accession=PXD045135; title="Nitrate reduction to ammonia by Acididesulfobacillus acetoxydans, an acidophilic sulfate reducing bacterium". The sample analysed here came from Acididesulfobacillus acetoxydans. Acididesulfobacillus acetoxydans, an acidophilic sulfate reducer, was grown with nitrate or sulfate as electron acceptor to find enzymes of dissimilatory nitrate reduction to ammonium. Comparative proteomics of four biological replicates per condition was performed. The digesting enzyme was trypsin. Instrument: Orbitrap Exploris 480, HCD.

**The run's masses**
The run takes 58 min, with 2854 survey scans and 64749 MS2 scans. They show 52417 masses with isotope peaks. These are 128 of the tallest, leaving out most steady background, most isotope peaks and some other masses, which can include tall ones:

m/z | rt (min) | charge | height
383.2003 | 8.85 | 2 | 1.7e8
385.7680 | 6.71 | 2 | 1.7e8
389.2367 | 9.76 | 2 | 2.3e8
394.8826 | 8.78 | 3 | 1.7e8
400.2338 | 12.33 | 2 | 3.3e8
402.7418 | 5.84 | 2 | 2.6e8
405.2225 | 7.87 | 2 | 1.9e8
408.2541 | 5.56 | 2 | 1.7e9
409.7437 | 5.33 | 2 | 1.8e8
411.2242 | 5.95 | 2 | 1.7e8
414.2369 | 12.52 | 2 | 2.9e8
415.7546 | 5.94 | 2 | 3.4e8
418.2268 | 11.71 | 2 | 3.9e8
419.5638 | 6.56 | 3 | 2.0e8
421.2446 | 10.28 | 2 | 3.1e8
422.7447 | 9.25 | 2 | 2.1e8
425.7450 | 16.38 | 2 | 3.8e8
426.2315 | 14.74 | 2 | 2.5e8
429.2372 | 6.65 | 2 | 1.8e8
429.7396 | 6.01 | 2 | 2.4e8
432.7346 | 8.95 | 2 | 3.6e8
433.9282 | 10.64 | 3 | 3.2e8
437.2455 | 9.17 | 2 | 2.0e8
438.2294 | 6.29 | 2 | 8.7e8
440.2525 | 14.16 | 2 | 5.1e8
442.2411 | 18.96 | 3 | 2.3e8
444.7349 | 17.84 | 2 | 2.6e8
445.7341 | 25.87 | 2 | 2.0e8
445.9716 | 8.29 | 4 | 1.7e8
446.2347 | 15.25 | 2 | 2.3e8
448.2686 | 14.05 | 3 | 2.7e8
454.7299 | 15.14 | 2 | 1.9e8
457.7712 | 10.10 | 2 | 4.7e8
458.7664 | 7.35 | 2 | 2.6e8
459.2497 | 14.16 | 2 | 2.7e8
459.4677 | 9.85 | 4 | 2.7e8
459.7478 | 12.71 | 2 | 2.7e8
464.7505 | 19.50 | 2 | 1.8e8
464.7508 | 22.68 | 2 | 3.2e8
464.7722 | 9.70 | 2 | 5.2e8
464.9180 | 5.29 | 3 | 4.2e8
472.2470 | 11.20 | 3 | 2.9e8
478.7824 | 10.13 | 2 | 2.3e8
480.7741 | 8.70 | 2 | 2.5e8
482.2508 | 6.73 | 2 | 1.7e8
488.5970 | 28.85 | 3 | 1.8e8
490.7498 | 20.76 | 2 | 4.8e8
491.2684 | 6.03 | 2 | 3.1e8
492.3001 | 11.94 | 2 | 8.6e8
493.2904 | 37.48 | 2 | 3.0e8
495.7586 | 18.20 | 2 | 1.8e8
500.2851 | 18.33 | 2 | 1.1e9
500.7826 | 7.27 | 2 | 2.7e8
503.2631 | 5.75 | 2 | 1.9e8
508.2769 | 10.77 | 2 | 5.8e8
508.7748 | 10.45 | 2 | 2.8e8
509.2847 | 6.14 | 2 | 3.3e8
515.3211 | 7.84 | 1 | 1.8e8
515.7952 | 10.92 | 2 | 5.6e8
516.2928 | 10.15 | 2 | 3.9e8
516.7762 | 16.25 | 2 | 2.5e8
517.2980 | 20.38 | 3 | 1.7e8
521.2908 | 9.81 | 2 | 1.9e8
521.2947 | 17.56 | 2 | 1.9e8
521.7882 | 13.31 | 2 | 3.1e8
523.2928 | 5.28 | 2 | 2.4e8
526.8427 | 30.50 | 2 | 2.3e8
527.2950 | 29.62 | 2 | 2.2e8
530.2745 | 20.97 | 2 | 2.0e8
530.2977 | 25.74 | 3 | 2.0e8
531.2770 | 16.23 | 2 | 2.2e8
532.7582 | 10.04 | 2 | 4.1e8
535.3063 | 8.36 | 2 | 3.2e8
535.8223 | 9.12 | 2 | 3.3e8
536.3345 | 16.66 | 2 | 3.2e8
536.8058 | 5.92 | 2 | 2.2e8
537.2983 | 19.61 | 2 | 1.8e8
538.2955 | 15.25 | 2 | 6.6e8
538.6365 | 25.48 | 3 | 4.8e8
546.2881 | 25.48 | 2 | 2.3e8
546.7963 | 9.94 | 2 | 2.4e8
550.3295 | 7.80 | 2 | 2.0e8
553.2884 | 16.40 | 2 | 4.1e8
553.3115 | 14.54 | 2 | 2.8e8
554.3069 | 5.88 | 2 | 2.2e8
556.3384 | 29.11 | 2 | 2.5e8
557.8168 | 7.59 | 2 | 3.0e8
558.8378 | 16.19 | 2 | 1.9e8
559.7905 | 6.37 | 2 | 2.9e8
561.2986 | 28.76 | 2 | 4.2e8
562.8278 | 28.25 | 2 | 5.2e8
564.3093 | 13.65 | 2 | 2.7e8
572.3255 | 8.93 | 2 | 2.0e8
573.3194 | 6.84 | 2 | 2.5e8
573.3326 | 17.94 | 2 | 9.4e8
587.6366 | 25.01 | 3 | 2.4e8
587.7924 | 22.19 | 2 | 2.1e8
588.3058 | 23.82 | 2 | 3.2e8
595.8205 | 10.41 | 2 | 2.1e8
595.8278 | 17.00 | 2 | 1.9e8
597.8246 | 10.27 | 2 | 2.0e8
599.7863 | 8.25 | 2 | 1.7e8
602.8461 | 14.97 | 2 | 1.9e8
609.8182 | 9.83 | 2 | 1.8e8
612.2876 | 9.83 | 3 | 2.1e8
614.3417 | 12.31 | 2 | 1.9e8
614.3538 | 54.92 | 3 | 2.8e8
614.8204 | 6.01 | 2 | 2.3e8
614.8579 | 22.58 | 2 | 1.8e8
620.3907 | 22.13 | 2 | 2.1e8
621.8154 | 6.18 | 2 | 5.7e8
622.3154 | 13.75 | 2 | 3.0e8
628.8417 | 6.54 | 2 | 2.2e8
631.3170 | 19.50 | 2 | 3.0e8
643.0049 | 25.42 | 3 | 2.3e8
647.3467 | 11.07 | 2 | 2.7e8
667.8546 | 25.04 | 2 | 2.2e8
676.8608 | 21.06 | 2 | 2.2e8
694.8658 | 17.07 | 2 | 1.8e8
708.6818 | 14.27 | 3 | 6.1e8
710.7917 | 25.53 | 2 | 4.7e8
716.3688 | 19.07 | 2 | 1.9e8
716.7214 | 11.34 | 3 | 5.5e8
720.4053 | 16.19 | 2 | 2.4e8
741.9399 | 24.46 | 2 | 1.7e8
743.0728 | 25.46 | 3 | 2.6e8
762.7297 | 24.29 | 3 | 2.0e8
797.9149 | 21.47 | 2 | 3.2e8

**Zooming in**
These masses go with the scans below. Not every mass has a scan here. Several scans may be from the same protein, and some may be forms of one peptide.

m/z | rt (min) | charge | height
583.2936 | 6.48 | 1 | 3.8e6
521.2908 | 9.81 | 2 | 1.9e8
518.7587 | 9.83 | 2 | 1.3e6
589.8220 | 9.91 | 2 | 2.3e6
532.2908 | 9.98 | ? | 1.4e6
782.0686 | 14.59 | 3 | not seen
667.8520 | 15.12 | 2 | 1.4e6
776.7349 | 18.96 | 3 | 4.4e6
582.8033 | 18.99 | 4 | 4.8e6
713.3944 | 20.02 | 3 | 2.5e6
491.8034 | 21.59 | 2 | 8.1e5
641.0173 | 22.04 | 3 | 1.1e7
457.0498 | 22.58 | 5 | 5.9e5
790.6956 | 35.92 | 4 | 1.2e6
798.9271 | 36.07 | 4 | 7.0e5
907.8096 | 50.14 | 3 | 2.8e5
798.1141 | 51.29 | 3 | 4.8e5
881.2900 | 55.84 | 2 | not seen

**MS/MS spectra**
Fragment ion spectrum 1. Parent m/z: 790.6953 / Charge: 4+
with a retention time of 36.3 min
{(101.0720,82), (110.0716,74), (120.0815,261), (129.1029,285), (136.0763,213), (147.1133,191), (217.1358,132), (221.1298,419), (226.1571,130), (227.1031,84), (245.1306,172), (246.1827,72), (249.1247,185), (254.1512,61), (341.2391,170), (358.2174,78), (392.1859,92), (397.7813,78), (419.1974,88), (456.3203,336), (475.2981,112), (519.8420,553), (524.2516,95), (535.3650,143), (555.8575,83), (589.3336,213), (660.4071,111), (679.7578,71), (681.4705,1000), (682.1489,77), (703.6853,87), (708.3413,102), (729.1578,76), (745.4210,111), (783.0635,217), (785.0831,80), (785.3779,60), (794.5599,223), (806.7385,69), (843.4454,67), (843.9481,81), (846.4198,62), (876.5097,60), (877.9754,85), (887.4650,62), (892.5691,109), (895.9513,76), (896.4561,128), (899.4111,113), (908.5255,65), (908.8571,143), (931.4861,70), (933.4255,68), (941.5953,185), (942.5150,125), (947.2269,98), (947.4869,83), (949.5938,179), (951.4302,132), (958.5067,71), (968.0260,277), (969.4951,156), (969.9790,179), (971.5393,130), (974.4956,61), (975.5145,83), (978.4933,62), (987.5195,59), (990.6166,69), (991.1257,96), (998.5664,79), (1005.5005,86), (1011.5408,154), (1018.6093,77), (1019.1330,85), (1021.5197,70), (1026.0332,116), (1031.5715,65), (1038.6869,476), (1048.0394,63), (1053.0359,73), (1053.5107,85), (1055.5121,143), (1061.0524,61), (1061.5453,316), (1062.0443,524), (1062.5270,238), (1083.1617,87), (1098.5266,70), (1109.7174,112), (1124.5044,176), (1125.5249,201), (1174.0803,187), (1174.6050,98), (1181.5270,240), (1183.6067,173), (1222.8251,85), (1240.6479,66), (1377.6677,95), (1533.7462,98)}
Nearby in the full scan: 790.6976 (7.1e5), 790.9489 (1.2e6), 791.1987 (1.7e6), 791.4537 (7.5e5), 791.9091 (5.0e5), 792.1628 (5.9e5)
Sequence: TFSTPHGGGGPGAGPVGVKEFLAPFLPKPLVK, probability 0.99
Source protein: Probable glycine dehydrogenase (decarboxylating) subunit 2 (gcvPB, A0A8S0X104)
What each peak is: 147.1133 y1 | 246.1827 y2 | 456.3203 y4 | 681.4705 y6 | 341.2391 y6²⁺ | 794.5599 y7 | 397.7813 y7²⁺ | 1038.6869 y9 | 519.8420 y9²⁺ | 1109.7174 y10 | 941.5953 y17²⁺ | 660.4071 y18³⁺ | 1018.6093 y19²⁺ | 908.5255 y28³⁺ | 249.1247 b2 | 899.4111 b10 | 1124.5044 b13 | 1181.5270 b14 | 1377.6677 b16 | 1533.7462 b18 | 895.9513 b20²⁺ | 969.4951 b21²⁺ | 1026.0332 b22²⁺ | 1061.5453 b23²⁺ | 1183.6067 b25²⁺ | 129.1029 y1-H2O | 419.1974 b4-H2O | 1053.0359 b23-NH3²⁺ | 1174.6050 b25-H2O²⁺ | 221.1298 a2 | 217.1358 internal PF-CO | 226.1571 internal PK | 245.1306 internal PF | 254.1512 internal GPV | 358.2174 internal PFL | 535.3650 internal PKPLV | 110.0716 immonium H | 120.0815 immonium F | 896.4561 b20²⁺ iso1 | 908.8571 y28³⁺ iso1 | 1062.0443 b23²⁺ iso1

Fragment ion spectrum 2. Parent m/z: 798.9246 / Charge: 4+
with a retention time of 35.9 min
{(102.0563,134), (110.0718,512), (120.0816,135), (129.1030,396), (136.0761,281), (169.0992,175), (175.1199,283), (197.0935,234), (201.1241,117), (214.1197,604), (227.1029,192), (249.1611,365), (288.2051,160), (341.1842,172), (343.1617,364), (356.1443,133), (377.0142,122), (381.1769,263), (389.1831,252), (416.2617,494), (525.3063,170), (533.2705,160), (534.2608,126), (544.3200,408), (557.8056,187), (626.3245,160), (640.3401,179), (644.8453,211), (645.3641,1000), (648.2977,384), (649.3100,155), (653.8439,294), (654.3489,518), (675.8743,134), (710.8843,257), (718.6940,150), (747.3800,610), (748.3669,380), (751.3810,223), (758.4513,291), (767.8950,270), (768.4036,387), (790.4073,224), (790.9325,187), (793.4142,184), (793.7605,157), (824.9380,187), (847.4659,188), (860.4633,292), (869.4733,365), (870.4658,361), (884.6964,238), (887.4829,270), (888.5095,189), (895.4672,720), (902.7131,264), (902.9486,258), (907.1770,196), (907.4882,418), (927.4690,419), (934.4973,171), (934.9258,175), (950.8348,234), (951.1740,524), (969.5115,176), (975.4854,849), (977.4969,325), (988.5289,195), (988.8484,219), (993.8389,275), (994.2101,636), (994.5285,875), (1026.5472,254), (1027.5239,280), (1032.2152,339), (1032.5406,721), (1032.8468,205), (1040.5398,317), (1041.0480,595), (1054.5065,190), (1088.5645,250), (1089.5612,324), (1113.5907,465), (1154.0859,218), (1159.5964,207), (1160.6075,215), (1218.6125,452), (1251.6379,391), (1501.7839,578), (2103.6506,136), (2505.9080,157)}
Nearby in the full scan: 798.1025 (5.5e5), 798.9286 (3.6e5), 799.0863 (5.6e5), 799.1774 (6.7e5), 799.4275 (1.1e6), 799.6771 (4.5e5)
Sequence: VNEMLARLPGFVNLHPYQPEELTQGALR, probability 0.99
Source protein: Probable glycine dehydrogenase (decarboxylating) subunit 2 (gcvPB, A0A8S0X104)
What each peak is: 175.1199 y1 | 288.2051 y2 | 416.2617 y4 | 544.3200 y5 | 645.3641 y6 | 758.4513 y7 | 887.4829 y8 | 1113.5907 y10 | 1501.7839 y13 | 751.3810 y13²⁺ | 793.7605 y21³⁺ | 869.4733 y23³⁺ | 907.1770 y24³⁺ | 950.8348 y25³⁺ | 993.8389 y26³⁺ | 214.1197 b2 | 343.1617 b3 | 1040.5398 b18²⁺ | 870.4658 y8-NH3 | 197.0935 b2-NH3 | 356.1443 internal PEE | 389.1831 internal PYQ | 102.0563 immonium E | 110.0718 immonium H | 120.0816 immonium F | 136.0761 immonium Y | 951.1740 y25³⁺ iso1 | 1041.0480 b18²⁺ iso1
Probable second peptide in the scan: YISDRFLPDKAIDLVDEAASR (3+, m/z 798.75): 533.2705 y5 | 648.2977 y6 | 895.4672 b7 | 1088.5645 y10 | 1159.5964 y11

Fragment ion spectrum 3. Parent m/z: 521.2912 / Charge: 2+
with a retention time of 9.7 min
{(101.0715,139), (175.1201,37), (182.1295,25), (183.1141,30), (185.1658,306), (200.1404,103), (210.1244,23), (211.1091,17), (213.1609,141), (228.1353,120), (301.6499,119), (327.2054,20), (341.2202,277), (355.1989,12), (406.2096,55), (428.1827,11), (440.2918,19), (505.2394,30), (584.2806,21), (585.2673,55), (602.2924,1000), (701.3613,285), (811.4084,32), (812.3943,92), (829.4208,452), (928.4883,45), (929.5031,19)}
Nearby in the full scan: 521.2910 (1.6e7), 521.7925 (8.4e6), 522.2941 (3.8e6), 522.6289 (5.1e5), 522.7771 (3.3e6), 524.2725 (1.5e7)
Sequence: IVQVPSNER, probability 0.99
Source protein: Probable glycine dehydrogenase (decarboxylating) subunit 2 (gcvPB, A0A8S0X104)
What each peak is: 175.1201 y1 | 505.2394 y4 | 602.2924 y5 | 301.6499 y5²⁺ | 701.3613 y6 | 829.4208 y7 | 928.4883 y8 | 213.1609 b2 | 341.2202 b3 | 440.2918 b4 | 584.2806 y5-H2O | 585.2673 y5-NH3 | 811.4084 y7-H2O | 812.3943 y7-NH3 | 406.2096 y7-H2O²⁺ | 185.1658 a2 | 200.1404 internal VQ-CO | 228.1353 internal VQ | 327.2054 internal VQV | 428.1827 internal PSNE | 101.0715 immonium Q

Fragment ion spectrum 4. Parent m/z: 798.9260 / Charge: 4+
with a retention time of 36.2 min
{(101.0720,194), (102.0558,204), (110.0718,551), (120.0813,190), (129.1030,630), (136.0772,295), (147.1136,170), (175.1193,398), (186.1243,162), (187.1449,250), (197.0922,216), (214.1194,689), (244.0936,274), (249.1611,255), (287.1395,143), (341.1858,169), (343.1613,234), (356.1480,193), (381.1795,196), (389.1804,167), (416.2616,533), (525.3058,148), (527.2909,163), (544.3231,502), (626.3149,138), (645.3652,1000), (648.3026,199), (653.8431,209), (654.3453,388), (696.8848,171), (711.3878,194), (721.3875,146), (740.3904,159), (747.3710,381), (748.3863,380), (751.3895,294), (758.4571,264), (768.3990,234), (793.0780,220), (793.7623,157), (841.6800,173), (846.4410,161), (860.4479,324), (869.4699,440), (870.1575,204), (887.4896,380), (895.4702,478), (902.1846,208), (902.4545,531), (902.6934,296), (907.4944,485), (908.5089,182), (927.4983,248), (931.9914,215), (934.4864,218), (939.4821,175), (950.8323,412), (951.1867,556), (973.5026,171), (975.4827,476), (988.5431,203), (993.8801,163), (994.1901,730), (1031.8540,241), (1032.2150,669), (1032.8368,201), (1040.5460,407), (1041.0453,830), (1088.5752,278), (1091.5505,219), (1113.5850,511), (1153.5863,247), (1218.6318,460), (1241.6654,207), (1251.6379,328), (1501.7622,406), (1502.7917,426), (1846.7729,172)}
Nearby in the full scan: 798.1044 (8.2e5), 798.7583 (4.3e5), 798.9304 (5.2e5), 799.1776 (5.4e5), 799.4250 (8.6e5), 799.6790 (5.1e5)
Same precursor as scan 2 and at about the same time. Recurring here: that scan's y7, y8, y10, y13, y13²⁺, y21³⁺, y23³⁺ and y25³⁺.
Sequence: VNEMLARLPGFVNLHPYQPEELTQGALR, probability 0.99
Source protein: Probable glycine dehydrogenase (decarboxylating) subunit 2 (gcvPB, A0A8S0X104)
What each peak is: 175.1193 y1 | 416.2616 y4 | 544.3231 y5 | 645.3652 y6 | 758.4571 y7 | 887.4896 y8 | 1113.5850 y10 | 1241.6654 y11 | 1501.7622 y13 | 751.3895 y13²⁺ | 793.7623 y21³⁺ | 869.4699 y23³⁺ | 950.8323 y25³⁺ | 1031.8540 y27³⁺ | 214.1194 b2 | 343.1613 b3 | 927.4983 b8 | 721.3875 b13²⁺ | 846.4410 b15²⁺ | 1040.5460 b18²⁺ | 1153.5863 b20²⁺ | 527.2909 y5-NH3 | 197.0922 b2-NH3 | 186.1243 a2 | 356.1480 internal PEE | 389.1804 internal PYQ | 101.0720 immonium Q | 102.0558 immonium E | 110.0718 immonium H | 120.0813 immonium F | 136.0772 immonium Y | 1041.0453 b18²⁺ iso1

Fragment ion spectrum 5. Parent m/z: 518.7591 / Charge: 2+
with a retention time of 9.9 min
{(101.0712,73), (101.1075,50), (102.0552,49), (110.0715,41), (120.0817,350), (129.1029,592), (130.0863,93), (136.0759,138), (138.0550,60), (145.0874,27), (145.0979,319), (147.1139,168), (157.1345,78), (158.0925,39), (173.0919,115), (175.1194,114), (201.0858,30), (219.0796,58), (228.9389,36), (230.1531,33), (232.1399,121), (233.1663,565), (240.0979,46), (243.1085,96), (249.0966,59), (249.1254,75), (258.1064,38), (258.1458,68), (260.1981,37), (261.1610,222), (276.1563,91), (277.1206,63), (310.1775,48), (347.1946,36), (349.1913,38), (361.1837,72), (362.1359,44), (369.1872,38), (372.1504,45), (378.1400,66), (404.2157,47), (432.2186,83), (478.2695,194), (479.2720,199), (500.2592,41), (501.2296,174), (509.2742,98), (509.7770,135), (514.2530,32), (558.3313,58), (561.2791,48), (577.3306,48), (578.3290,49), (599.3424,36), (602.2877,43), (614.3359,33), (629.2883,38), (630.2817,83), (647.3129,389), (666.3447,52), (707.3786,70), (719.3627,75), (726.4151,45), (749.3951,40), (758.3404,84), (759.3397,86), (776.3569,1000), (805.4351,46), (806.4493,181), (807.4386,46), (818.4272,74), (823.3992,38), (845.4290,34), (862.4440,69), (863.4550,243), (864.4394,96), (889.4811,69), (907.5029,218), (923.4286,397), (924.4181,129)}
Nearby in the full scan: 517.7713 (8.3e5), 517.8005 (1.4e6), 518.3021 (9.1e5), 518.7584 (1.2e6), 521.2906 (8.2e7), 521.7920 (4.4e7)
Sequence: IFEQSAEGR, probability 0.99
Source protein: Probable glycine dehydrogenase (decarboxylating) subunit 2 (gcvPB, A0A8S0X104)
What each peak is: 175.1194 y1 | 232.1399 y2 | 361.1837 y3 | 432.2186 y4 | 647.3129 y6 | 776.3569 y7 | 923.4286 y8 | 261.1610 b2 | 158.0925 y1-NH3 | 630.2817 y6-NH3 | 758.3404 y7-H2O | 501.2296 b4-NH3 | 233.1663 a2 | 173.0919 internal AE-CO | 201.0858 internal AE | 249.1254 internal FE-CO | 277.1206 internal FE | 101.0712 immonium Q | 102.0552 immonium E | 120.0817 immonium F

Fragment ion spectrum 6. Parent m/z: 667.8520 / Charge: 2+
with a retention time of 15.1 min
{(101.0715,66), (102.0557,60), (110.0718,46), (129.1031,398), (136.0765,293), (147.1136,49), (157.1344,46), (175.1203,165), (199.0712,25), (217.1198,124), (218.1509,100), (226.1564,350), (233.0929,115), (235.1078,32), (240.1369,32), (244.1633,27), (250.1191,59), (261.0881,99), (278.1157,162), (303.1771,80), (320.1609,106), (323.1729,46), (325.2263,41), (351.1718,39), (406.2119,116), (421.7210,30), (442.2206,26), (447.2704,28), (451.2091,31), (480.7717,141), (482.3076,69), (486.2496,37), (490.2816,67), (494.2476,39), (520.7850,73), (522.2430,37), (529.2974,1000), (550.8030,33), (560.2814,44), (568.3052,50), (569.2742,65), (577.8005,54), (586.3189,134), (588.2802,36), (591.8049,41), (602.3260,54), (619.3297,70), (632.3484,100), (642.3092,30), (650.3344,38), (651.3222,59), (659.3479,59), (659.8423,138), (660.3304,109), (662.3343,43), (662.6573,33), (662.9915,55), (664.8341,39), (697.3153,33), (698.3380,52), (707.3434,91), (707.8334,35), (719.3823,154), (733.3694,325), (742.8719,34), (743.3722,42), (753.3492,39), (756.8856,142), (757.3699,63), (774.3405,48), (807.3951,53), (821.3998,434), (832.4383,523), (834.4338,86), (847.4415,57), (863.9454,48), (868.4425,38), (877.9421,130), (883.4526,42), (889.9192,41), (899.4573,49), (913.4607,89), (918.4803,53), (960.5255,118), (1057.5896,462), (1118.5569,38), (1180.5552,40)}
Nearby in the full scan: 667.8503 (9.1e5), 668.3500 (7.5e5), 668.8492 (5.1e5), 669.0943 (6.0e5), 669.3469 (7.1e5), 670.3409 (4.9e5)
Sequence: YNPKVNEMLAR, probability 0.99
Source protein: Probable glycine dehydrogenase (decarboxylating) subunit 2 (gcvPB, A0A8S0X104)
What each peak is: 175.1203 y1 | 490.2816 y4 | 619.3297 y5 | 733.3694 y6 | 832.4383 y7 | 960.5255 y8 | 480.7717 y8²⁺ | 1057.5896 y9 | 529.2974 y9²⁺ | 586.3189 y10²⁺ | 278.1157 b2 | 602.3260 b5 | 520.7850 y9-NH3²⁺ | 577.8005 y10-NH3²⁺ | 261.0881 b2-NH3 | 250.1191 a2 | 226.1564 internal PK | 325.2263 internal PKV | 102.0557 immonium E | 136.0765 immonium Y
Probable second peptide in the scan: NGRTETDGRPELSVEIAQSGQSGRK (4+, m/z 668.84): 147.1136 y1 | 447.2704 y4 | 632.3484 y6 | 719.3823 y7 | 774.3405 b7 | 847.4415 y8 | 918.4803 y9

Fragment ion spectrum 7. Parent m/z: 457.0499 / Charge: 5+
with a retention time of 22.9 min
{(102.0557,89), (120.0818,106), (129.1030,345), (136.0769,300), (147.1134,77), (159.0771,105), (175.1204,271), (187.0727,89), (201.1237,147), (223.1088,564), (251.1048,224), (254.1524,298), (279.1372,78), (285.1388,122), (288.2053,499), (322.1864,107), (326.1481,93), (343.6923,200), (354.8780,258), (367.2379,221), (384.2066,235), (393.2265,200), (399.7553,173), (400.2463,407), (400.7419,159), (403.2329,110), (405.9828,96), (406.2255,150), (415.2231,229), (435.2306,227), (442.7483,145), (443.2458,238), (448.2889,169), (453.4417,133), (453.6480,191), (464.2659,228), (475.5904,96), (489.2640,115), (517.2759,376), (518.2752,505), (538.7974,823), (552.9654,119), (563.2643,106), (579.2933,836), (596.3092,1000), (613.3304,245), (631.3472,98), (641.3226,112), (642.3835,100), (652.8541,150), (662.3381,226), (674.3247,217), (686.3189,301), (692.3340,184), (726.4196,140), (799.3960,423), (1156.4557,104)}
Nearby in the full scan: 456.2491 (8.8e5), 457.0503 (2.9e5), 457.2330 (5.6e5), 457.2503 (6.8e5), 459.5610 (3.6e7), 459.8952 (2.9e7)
Sequence: RKENGKYTLDYDRPLSIGR, probability 0.90
Source protein: Probable glycine dehydrogenase (decarboxylating) subunit 2 (gcvPB, A0A8S0X104)
What each peak is: 175.1204 y1 | 642.3835 y6 | 399.7553 y7²⁺ | 538.7974 y9²⁺ | 596.3092 y10²⁺ | 652.8541 y11²⁺ | 489.2640 b8²⁺ | 415.2231 y4-NH3 | 453.4417 precursor-H2O⁵⁺ | 453.6480 precursor-NH3⁵⁺ | 102.0557 immonium E | 136.0769 immonium Y

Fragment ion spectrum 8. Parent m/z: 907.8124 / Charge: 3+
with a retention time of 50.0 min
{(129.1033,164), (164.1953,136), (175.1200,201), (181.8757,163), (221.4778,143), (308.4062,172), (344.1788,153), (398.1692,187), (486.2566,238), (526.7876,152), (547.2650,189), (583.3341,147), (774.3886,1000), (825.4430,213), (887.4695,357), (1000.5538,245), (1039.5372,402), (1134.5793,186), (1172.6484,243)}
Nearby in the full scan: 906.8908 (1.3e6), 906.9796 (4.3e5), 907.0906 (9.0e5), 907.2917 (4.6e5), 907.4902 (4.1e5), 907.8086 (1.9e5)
Sequence: TGVDLPELDVPGQDLTALLPEEMLR, probability 0.90
Source protein: Probable glycine dehydrogenase (decarboxylating) subunit 2 (gcvPB, A0A8S0X104)
What each peak is: 175.1200 y1 | 774.3886 y6 | 887.4695 y7 | 1000.5538 y8 | 1172.6484 y10 | 486.2566 b5 | 825.4430 b8 | 1039.5372 b10 | 398.1692 internal PGQD

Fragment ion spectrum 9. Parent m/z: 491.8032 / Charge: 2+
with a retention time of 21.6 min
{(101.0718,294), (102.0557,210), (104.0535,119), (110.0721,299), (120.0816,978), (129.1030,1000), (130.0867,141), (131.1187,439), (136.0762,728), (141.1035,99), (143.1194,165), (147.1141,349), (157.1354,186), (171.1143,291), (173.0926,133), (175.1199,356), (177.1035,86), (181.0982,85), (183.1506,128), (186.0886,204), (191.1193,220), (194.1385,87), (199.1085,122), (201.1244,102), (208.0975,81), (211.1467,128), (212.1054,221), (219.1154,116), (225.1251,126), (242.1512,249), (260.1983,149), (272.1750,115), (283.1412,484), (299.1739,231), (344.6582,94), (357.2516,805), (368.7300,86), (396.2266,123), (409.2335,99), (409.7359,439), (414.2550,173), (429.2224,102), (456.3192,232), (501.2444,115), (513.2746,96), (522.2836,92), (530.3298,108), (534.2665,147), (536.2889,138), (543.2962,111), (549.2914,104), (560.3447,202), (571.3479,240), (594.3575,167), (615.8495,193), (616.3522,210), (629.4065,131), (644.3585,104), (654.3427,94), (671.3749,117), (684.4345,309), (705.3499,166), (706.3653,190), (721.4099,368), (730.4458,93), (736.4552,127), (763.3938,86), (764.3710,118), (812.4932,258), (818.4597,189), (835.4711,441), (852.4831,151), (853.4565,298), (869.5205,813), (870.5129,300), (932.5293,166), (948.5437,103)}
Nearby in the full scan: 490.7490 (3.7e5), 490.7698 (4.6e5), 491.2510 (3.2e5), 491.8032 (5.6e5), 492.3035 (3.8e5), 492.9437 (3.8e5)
Sequence: IGQIDVPLK, probability 0.99
Source protein: DNA-directed DNA polymerase (DEACI_2081, A0A8S0WNM9)
What each peak is: 147.1141 y1 | 260.1983 y2 | 357.2516 y3 | 456.3192 y4 | 571.3479 y5 | 684.4345 y6 | 812.4932 y7 | 869.5205 y8 | 171.1143 b2 | 299.1739 b3 | 129.1030 y1-H2O | 130.0867 y1-NH3 | 852.4831 y8-NH3 | 143.1194 a2 | 101.0718 immonium Q

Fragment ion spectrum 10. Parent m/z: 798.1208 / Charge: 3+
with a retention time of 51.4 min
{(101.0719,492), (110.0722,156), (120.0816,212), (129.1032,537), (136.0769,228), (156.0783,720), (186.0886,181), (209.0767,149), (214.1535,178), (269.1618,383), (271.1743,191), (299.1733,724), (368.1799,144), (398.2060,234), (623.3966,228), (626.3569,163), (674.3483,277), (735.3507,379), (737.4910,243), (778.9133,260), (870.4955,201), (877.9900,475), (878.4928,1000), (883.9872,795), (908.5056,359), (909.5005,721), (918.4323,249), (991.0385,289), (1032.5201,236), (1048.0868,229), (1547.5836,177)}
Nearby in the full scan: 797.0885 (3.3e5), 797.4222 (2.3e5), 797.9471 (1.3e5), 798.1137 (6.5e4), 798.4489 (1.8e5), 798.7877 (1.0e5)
Sequence: IGQIDVPLKGVQILEDYLEIH, probability 0.90
Source protein: DNA-directed DNA polymerase (DEACI_2081, A0A8S0WNM9)
What each peak is: 156.0783 y1 | 269.1618 y2 | 398.2060 y3 | 674.3483 y5 | 918.4323 y7 | 778.9133 y13²⁺ | 883.9872 y15²⁺ | 991.0385 y17²⁺ | 299.1733 b3 | 626.3569 b6 | 271.1743 a3 | 186.0886 internal GQ | 101.0719 immonium Q | 110.0722 immonium H | 136.0769 immonium Y

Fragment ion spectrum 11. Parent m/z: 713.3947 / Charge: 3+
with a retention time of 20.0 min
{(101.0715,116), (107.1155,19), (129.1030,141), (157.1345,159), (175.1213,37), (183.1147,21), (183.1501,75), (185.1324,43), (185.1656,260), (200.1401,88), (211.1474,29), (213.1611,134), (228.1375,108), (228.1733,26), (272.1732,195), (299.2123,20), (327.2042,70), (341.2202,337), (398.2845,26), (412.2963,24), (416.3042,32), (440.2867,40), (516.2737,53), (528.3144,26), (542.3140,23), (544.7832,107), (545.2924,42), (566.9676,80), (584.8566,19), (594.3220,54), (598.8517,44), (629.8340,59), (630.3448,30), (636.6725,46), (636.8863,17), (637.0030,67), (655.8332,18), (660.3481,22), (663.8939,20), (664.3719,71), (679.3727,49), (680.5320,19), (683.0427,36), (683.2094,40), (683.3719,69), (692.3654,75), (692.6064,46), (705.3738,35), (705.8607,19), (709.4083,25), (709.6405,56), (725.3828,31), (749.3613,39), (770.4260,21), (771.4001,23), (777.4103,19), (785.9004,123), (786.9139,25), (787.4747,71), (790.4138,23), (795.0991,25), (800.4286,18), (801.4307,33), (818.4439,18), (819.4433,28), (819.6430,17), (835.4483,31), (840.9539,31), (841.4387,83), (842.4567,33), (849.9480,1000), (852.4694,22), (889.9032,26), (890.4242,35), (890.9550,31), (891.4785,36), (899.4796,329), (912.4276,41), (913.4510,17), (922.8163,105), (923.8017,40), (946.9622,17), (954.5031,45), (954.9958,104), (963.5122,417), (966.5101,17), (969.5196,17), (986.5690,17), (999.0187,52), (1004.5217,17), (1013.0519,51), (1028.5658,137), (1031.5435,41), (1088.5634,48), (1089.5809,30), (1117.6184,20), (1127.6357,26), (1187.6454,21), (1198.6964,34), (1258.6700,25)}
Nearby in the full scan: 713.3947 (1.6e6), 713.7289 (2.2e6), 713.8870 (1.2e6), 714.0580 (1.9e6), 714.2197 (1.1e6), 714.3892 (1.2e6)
Compared with scan 3, the neutral mass is about 1096.59 Da heavier. Shared peaks include scan 3's b2, b3 and b4. Moved by the same mass, divided by the ion's charge: scan 3's y5²⁺ to 849.9480 (y15²⁺ here).
Sequence: IVQVPSNERGGVDLEELRK, probability 0.90
Source protein: Probable glycine dehydrogenase (decarboxylating) subunit 2 (gcvPB, A0A8S0X104)
What each peak is: 416.3042 y3 | 787.4747 y6 | 801.4307 y14²⁺ | 849.9480 y15²⁺ | 899.4796 y16²⁺ | 963.5122 y17²⁺ | 1013.0519 y18²⁺ | 213.1611 b2 | 341.2202 b3 | 440.2867 b4 | 129.1030 y1-H2O | 200.1401 y3-NH3²⁺ | 528.3144 y4-NH3 | 692.3654 y12-NH3²⁺ | 840.9539 y15-H2O²⁺ | 841.4387 y15-NH3²⁺ | 890.9550 y16-NH3²⁺ | 954.5031 y17-H2O²⁺ | 954.9958 y17-NH3²⁺ | 1004.5217 y18-NH3²⁺ | 185.1656 a2 | 412.2963 a4 | 228.1375 internal VQ | 327.2042 internal VQV | 101.0715 immonium Q

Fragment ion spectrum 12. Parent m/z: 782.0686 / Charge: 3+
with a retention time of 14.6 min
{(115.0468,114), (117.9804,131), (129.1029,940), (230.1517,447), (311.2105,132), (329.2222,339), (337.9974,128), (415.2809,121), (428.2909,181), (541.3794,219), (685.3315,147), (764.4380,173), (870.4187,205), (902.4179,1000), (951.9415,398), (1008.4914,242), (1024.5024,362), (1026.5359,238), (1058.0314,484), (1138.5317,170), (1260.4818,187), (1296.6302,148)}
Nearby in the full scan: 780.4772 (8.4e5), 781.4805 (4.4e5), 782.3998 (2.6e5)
Sequence: TKVIVPDSAHGTNPATAAM(+15.99)AGYR, probability 0.90
Source protein: Probable glycine dehydrogenase (decarboxylating) subunit 2 (gcvPB, A0A8S0X104)
What each peak is: 1024.5024 y10 | 1138.5317 y11 | 1296.6302 y13 | 902.4179 y18²⁺ | 951.9415 y19²⁺ | 1008.4914 y20²⁺ | 1058.0314 y21²⁺ | 230.1517 b2 | 329.2222 b3 | 541.3794 b5 | 870.4187 y18-CH4SO²⁺ | 311.2105 b3-H2O

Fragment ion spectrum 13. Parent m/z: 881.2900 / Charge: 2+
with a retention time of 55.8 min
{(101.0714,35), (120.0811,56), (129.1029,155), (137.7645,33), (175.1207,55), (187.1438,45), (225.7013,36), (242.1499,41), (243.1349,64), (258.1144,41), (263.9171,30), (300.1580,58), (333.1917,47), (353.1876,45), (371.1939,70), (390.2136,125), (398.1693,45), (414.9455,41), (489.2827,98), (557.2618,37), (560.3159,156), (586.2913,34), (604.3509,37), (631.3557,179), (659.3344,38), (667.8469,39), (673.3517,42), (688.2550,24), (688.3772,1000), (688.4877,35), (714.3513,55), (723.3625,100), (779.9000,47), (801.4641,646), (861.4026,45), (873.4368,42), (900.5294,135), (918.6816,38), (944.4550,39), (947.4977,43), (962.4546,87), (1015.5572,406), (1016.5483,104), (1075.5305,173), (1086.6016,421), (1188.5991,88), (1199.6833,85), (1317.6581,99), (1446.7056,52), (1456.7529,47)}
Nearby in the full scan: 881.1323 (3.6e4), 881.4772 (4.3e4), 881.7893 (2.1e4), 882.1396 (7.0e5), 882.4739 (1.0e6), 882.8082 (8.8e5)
Sequence: not identified
A peptide near this m/z would explain some peaks: GMKGPENFTILEQLADVIGAAVGASR (3+, m/z 882.14): 175.1207 y1 | 560.3159 y6 | 631.3557 y7 | 688.3772 y8 | 900.5294 y10 | 1015.5572 y11 | 1075.5305 b10 | 1317.6581 b12

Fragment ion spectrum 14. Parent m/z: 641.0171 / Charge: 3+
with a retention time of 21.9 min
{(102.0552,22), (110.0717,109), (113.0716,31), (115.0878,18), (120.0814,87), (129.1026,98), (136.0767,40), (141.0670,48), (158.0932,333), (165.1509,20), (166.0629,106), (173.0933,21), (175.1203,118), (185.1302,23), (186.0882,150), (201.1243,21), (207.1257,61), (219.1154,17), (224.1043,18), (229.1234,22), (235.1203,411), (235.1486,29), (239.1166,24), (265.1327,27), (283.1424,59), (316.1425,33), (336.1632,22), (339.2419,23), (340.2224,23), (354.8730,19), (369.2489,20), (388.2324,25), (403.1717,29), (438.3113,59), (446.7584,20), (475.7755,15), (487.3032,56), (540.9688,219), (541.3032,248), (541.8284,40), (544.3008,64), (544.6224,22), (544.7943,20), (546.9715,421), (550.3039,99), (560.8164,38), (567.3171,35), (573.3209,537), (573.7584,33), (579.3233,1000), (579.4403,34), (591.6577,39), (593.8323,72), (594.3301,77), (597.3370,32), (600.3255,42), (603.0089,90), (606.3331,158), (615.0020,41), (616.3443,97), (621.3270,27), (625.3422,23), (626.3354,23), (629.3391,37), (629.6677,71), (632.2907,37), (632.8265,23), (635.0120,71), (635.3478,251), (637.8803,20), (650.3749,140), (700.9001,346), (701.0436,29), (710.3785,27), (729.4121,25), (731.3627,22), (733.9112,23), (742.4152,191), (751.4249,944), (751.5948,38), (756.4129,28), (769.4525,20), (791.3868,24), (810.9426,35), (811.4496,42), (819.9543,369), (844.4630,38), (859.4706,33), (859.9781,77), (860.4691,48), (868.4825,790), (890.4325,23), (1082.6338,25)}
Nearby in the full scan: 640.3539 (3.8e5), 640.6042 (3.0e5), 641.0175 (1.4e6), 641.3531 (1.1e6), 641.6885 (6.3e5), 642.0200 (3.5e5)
Sequence: NAPHTTLVSRLDEVAAAR, probability 0.99
Source protein: Probable glycine dehydrogenase (decarboxylating) subunit 2 (gcvPB, A0A8S0X104)
What each peak is: 175.1203 y1 | 388.2324 y4 | 487.3032 y5 | 616.3443 y6 | 731.3627 y7 | 844.4630 y8 | 544.3008 y10²⁺ | 593.8323 y11²⁺ | 650.3749 y12²⁺ | 700.9001 y13²⁺ | 751.4249 y14²⁺ | 819.9543 y15²⁺ | 546.9715 y15³⁺ | 868.4825 y16²⁺ | 579.3233 y16³⁺ | 186.0882 b2 | 283.1424 b3 | 742.4152 y14-H2O²⁺ | 810.9426 y15-H2O²⁺ | 811.4496 y15-NH3²⁺ | 859.4706 y16-H2O²⁺ | 859.9781 y16-NH3²⁺ | 265.1327 b3-H2O | 403.1717 b4-NH3 | 158.0932 a2 | 635.0120 precursor-H2O³⁺ | 635.3478 precursor-NH3³⁺ | 207.1257 internal PH-CO | 235.1203 internal PH | 239.1166 internal HT | 550.3039 internal PHTTL | 102.0552 immonium E | 110.0717 immonium H | 594.3301 y11²⁺ iso1

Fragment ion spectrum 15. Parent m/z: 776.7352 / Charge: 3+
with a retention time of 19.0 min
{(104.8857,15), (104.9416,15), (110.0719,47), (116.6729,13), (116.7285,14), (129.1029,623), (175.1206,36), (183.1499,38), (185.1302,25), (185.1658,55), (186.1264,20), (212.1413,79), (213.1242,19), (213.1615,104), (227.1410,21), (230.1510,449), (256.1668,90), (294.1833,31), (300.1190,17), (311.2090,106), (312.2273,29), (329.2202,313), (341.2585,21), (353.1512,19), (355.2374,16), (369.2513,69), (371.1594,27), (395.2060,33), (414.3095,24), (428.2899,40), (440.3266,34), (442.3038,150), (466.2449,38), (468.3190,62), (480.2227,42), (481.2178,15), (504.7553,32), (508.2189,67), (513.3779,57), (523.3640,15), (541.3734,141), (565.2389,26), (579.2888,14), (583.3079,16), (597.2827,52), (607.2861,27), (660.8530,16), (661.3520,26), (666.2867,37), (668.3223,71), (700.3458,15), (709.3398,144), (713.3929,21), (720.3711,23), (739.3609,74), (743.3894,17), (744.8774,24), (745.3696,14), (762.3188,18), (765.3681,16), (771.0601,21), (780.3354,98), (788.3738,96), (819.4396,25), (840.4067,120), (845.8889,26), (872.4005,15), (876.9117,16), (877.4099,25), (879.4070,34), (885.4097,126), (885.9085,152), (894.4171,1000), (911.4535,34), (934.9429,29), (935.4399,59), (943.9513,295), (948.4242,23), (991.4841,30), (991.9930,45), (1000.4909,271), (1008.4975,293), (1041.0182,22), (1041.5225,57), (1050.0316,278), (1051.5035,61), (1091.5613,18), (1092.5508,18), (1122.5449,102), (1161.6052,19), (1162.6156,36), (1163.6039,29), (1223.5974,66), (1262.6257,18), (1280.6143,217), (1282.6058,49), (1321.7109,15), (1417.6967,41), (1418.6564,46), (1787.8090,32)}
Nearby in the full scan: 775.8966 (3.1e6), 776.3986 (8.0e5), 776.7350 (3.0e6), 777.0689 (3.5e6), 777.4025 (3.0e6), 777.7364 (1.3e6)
Compared with scan 12, the neutral mass is about 16.00 Da lighter. The peaks in common include scan 12's b2, b3 and b5. Moved by the same mass, divided by the ion's charge: that scan's y10 to 1008.4975, y11 to 1122.5449, y13 to 1280.6143, y18²⁺ to 894.4171, y19²⁺ to 943.9513.
Sequence: TKVIVPDSAHGTNPATAAMAGYR, probability 0.99
Source protein: Probable glycine dehydrogenase (decarboxylating) subunit 2 (gcvPB, A0A8S0X104)
What each peak is: 175.1206 y1 | 395.2060 y3 | 466.2449 y4 | 597.2827 y5 | 668.3223 y6 | 739.3609 y7 | 840.4067 y8 | 911.4535 y9 | 1008.4975 y10 | 504.7553 y10²⁺ | 1122.5449 y11 | 1223.5974 y12 | 1280.6143 y13 | 709.3398 y14²⁺ | 788.3738 y16²⁺ | 845.8889 y17²⁺ | 1787.8090 y18 | 894.4171 y18²⁺ | 943.9513 y19²⁺ | 1000.4909 y20²⁺ | 1050.0316 y21²⁺ | 230.1510 b2 | 329.2202 b3 | 442.3038 b4 | 541.3734 b5 | 660.8530 b13²⁺ | 885.4097 y18-H2O²⁺ | 885.9085 y18-NH3²⁺ | 934.9429 y19-H2O²⁺ | 935.4399 y19-NH3²⁺ | 1041.0182 y21-H2O²⁺ | 1041.5225 y21-NH3²⁺ | 212.1413 b2-H2O | 213.1242 b2-NH3 | 311.2090 b3-H2O | 523.3640 b5-H2O | 414.3095 a4 | 513.3779 a5 | 771.0601 precursor-NH3³⁺ | 185.1658 internal VI-CO | 213.1615 internal VI | 300.1190 internal PDS | 312.2273 internal VIV | 341.2585 internal KVI | 371.1594 internal PDSA | 440.3266 internal KVIV | 508.2189 internal PDSAH | 565.2389 internal PDSAHG | 110.0719 immonium H | 661.3520 b13²⁺ iso1

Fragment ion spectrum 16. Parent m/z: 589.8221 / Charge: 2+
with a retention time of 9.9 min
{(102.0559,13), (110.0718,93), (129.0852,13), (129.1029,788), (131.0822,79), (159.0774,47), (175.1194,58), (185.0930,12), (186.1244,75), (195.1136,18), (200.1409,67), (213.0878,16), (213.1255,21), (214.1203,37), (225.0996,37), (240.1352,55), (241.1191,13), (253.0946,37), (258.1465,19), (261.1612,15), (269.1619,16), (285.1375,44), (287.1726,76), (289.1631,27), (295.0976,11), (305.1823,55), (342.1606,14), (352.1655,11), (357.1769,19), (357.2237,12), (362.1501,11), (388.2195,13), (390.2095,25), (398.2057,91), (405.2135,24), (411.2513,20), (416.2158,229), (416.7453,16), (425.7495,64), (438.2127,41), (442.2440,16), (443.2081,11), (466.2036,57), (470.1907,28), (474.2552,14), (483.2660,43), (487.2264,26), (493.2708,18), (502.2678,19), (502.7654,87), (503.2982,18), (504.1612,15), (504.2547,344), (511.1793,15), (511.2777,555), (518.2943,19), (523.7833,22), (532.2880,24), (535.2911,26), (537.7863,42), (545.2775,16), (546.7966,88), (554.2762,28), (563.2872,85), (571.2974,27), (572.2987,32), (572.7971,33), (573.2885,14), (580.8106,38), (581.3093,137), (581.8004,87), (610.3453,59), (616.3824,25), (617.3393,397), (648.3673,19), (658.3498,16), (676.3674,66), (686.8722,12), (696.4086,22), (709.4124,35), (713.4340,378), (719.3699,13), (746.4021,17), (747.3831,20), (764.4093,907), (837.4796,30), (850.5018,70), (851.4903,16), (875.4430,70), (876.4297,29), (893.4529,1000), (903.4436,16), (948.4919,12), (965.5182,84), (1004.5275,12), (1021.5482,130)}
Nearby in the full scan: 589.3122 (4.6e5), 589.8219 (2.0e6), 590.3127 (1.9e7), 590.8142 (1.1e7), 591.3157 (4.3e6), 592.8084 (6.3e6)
Sequence: NVDHPLLQSR, probability 0.99
Source protein: DNA-directed DNA polymerase (DEACI_2081, A0A8S0WNM9)
What each peak is: 175.1194 y1 | 390.2095 y3 | 503.2982 y4 | 616.3824 y5 | 713.4340 y6 | 357.2237 y6²⁺ | 850.5018 y7 | 425.7495 y7²⁺ | 965.5182 y8 | 483.2660 y8²⁺ | 214.1203 b2 | 466.2036 b4 | 1004.5275 b9 | 502.7654 b9²⁺ | 696.4086 y6-NH3 | 416.7453 y7-H2O²⁺ | 948.4919 y8-NH3 | 474.2552 y8-H2O²⁺ | 523.7833 y9-H2O²⁺ | 186.1244 a2 | 438.2127 a4 | 580.8106 precursor-H2O²⁺ | 581.3093 precursor-NH3²⁺ | 110.0718 immonium H

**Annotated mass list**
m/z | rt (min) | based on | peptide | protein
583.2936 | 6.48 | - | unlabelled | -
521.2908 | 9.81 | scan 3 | IVQVPSNER | gcvPB
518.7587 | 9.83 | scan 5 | IFEQSAEGR | gcvPB
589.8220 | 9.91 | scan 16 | NVDHPLLQSR | DNA-directed DNA polymerase (A0A8S0WNM9)
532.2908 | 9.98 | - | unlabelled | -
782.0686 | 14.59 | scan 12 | TKVIVPDSAHGTNPATAAM(+15.99)AGYR | gcvPB
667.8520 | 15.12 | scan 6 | YNPKVNEMLAR | gcvPB
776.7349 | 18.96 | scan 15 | TKVIVPDSAHGTNPATAAMAGYR | gcvPB
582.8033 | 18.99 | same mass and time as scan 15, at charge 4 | TKVIVPDSAHGTNPATAAMAGYR | gcvPB
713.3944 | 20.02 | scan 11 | IVQVPSNERGGVDLEELRK | gcvPB
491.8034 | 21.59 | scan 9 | IGQIDVPLK | DNA-directed DNA polymerase (A0A8S0WNM9)
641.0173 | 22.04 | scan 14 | NAPHTTLVSRLDEVAAAR | gcvPB
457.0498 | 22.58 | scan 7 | RKENGKYTLDYDRPLSIGR | gcvPB
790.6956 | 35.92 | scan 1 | TFSTPHGGGGPGAGPVGVKEFLAPFLPKPLVK | gcvPB
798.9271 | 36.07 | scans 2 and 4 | VNEMLARLPGFVNLHPYQPEELTQGALR | gcvPB
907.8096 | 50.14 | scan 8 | TGVDLPELDVPGQDLTALLPEEMLR | gcvPB
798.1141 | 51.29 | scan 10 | IGQIDVPLKGVQILEDYLEIH | DNA-directed DNA polymerase (A0A8S0WNM9)
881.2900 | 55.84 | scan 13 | unlabelled | -

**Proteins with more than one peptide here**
- Scans 1, 2, 3, 4, 5, 6, 7, 8, 11, 12, 14 and 15: 10 peptides of Probable glycine dehydrogenase (decarboxylating) subunit 2 (gcvPB, A0A8S0X104). These scans cover residues 8-41, 83-114, 163-204, 273-323 and 460-477 of its 487 residues.
- Scans 9, 10 and 16: 3 peptides of DNA-directed DNA polymerase (DEACI_2081, A0A8S0WNM9). These scans cover residues 81-90 and 256-276 of its 276 residues.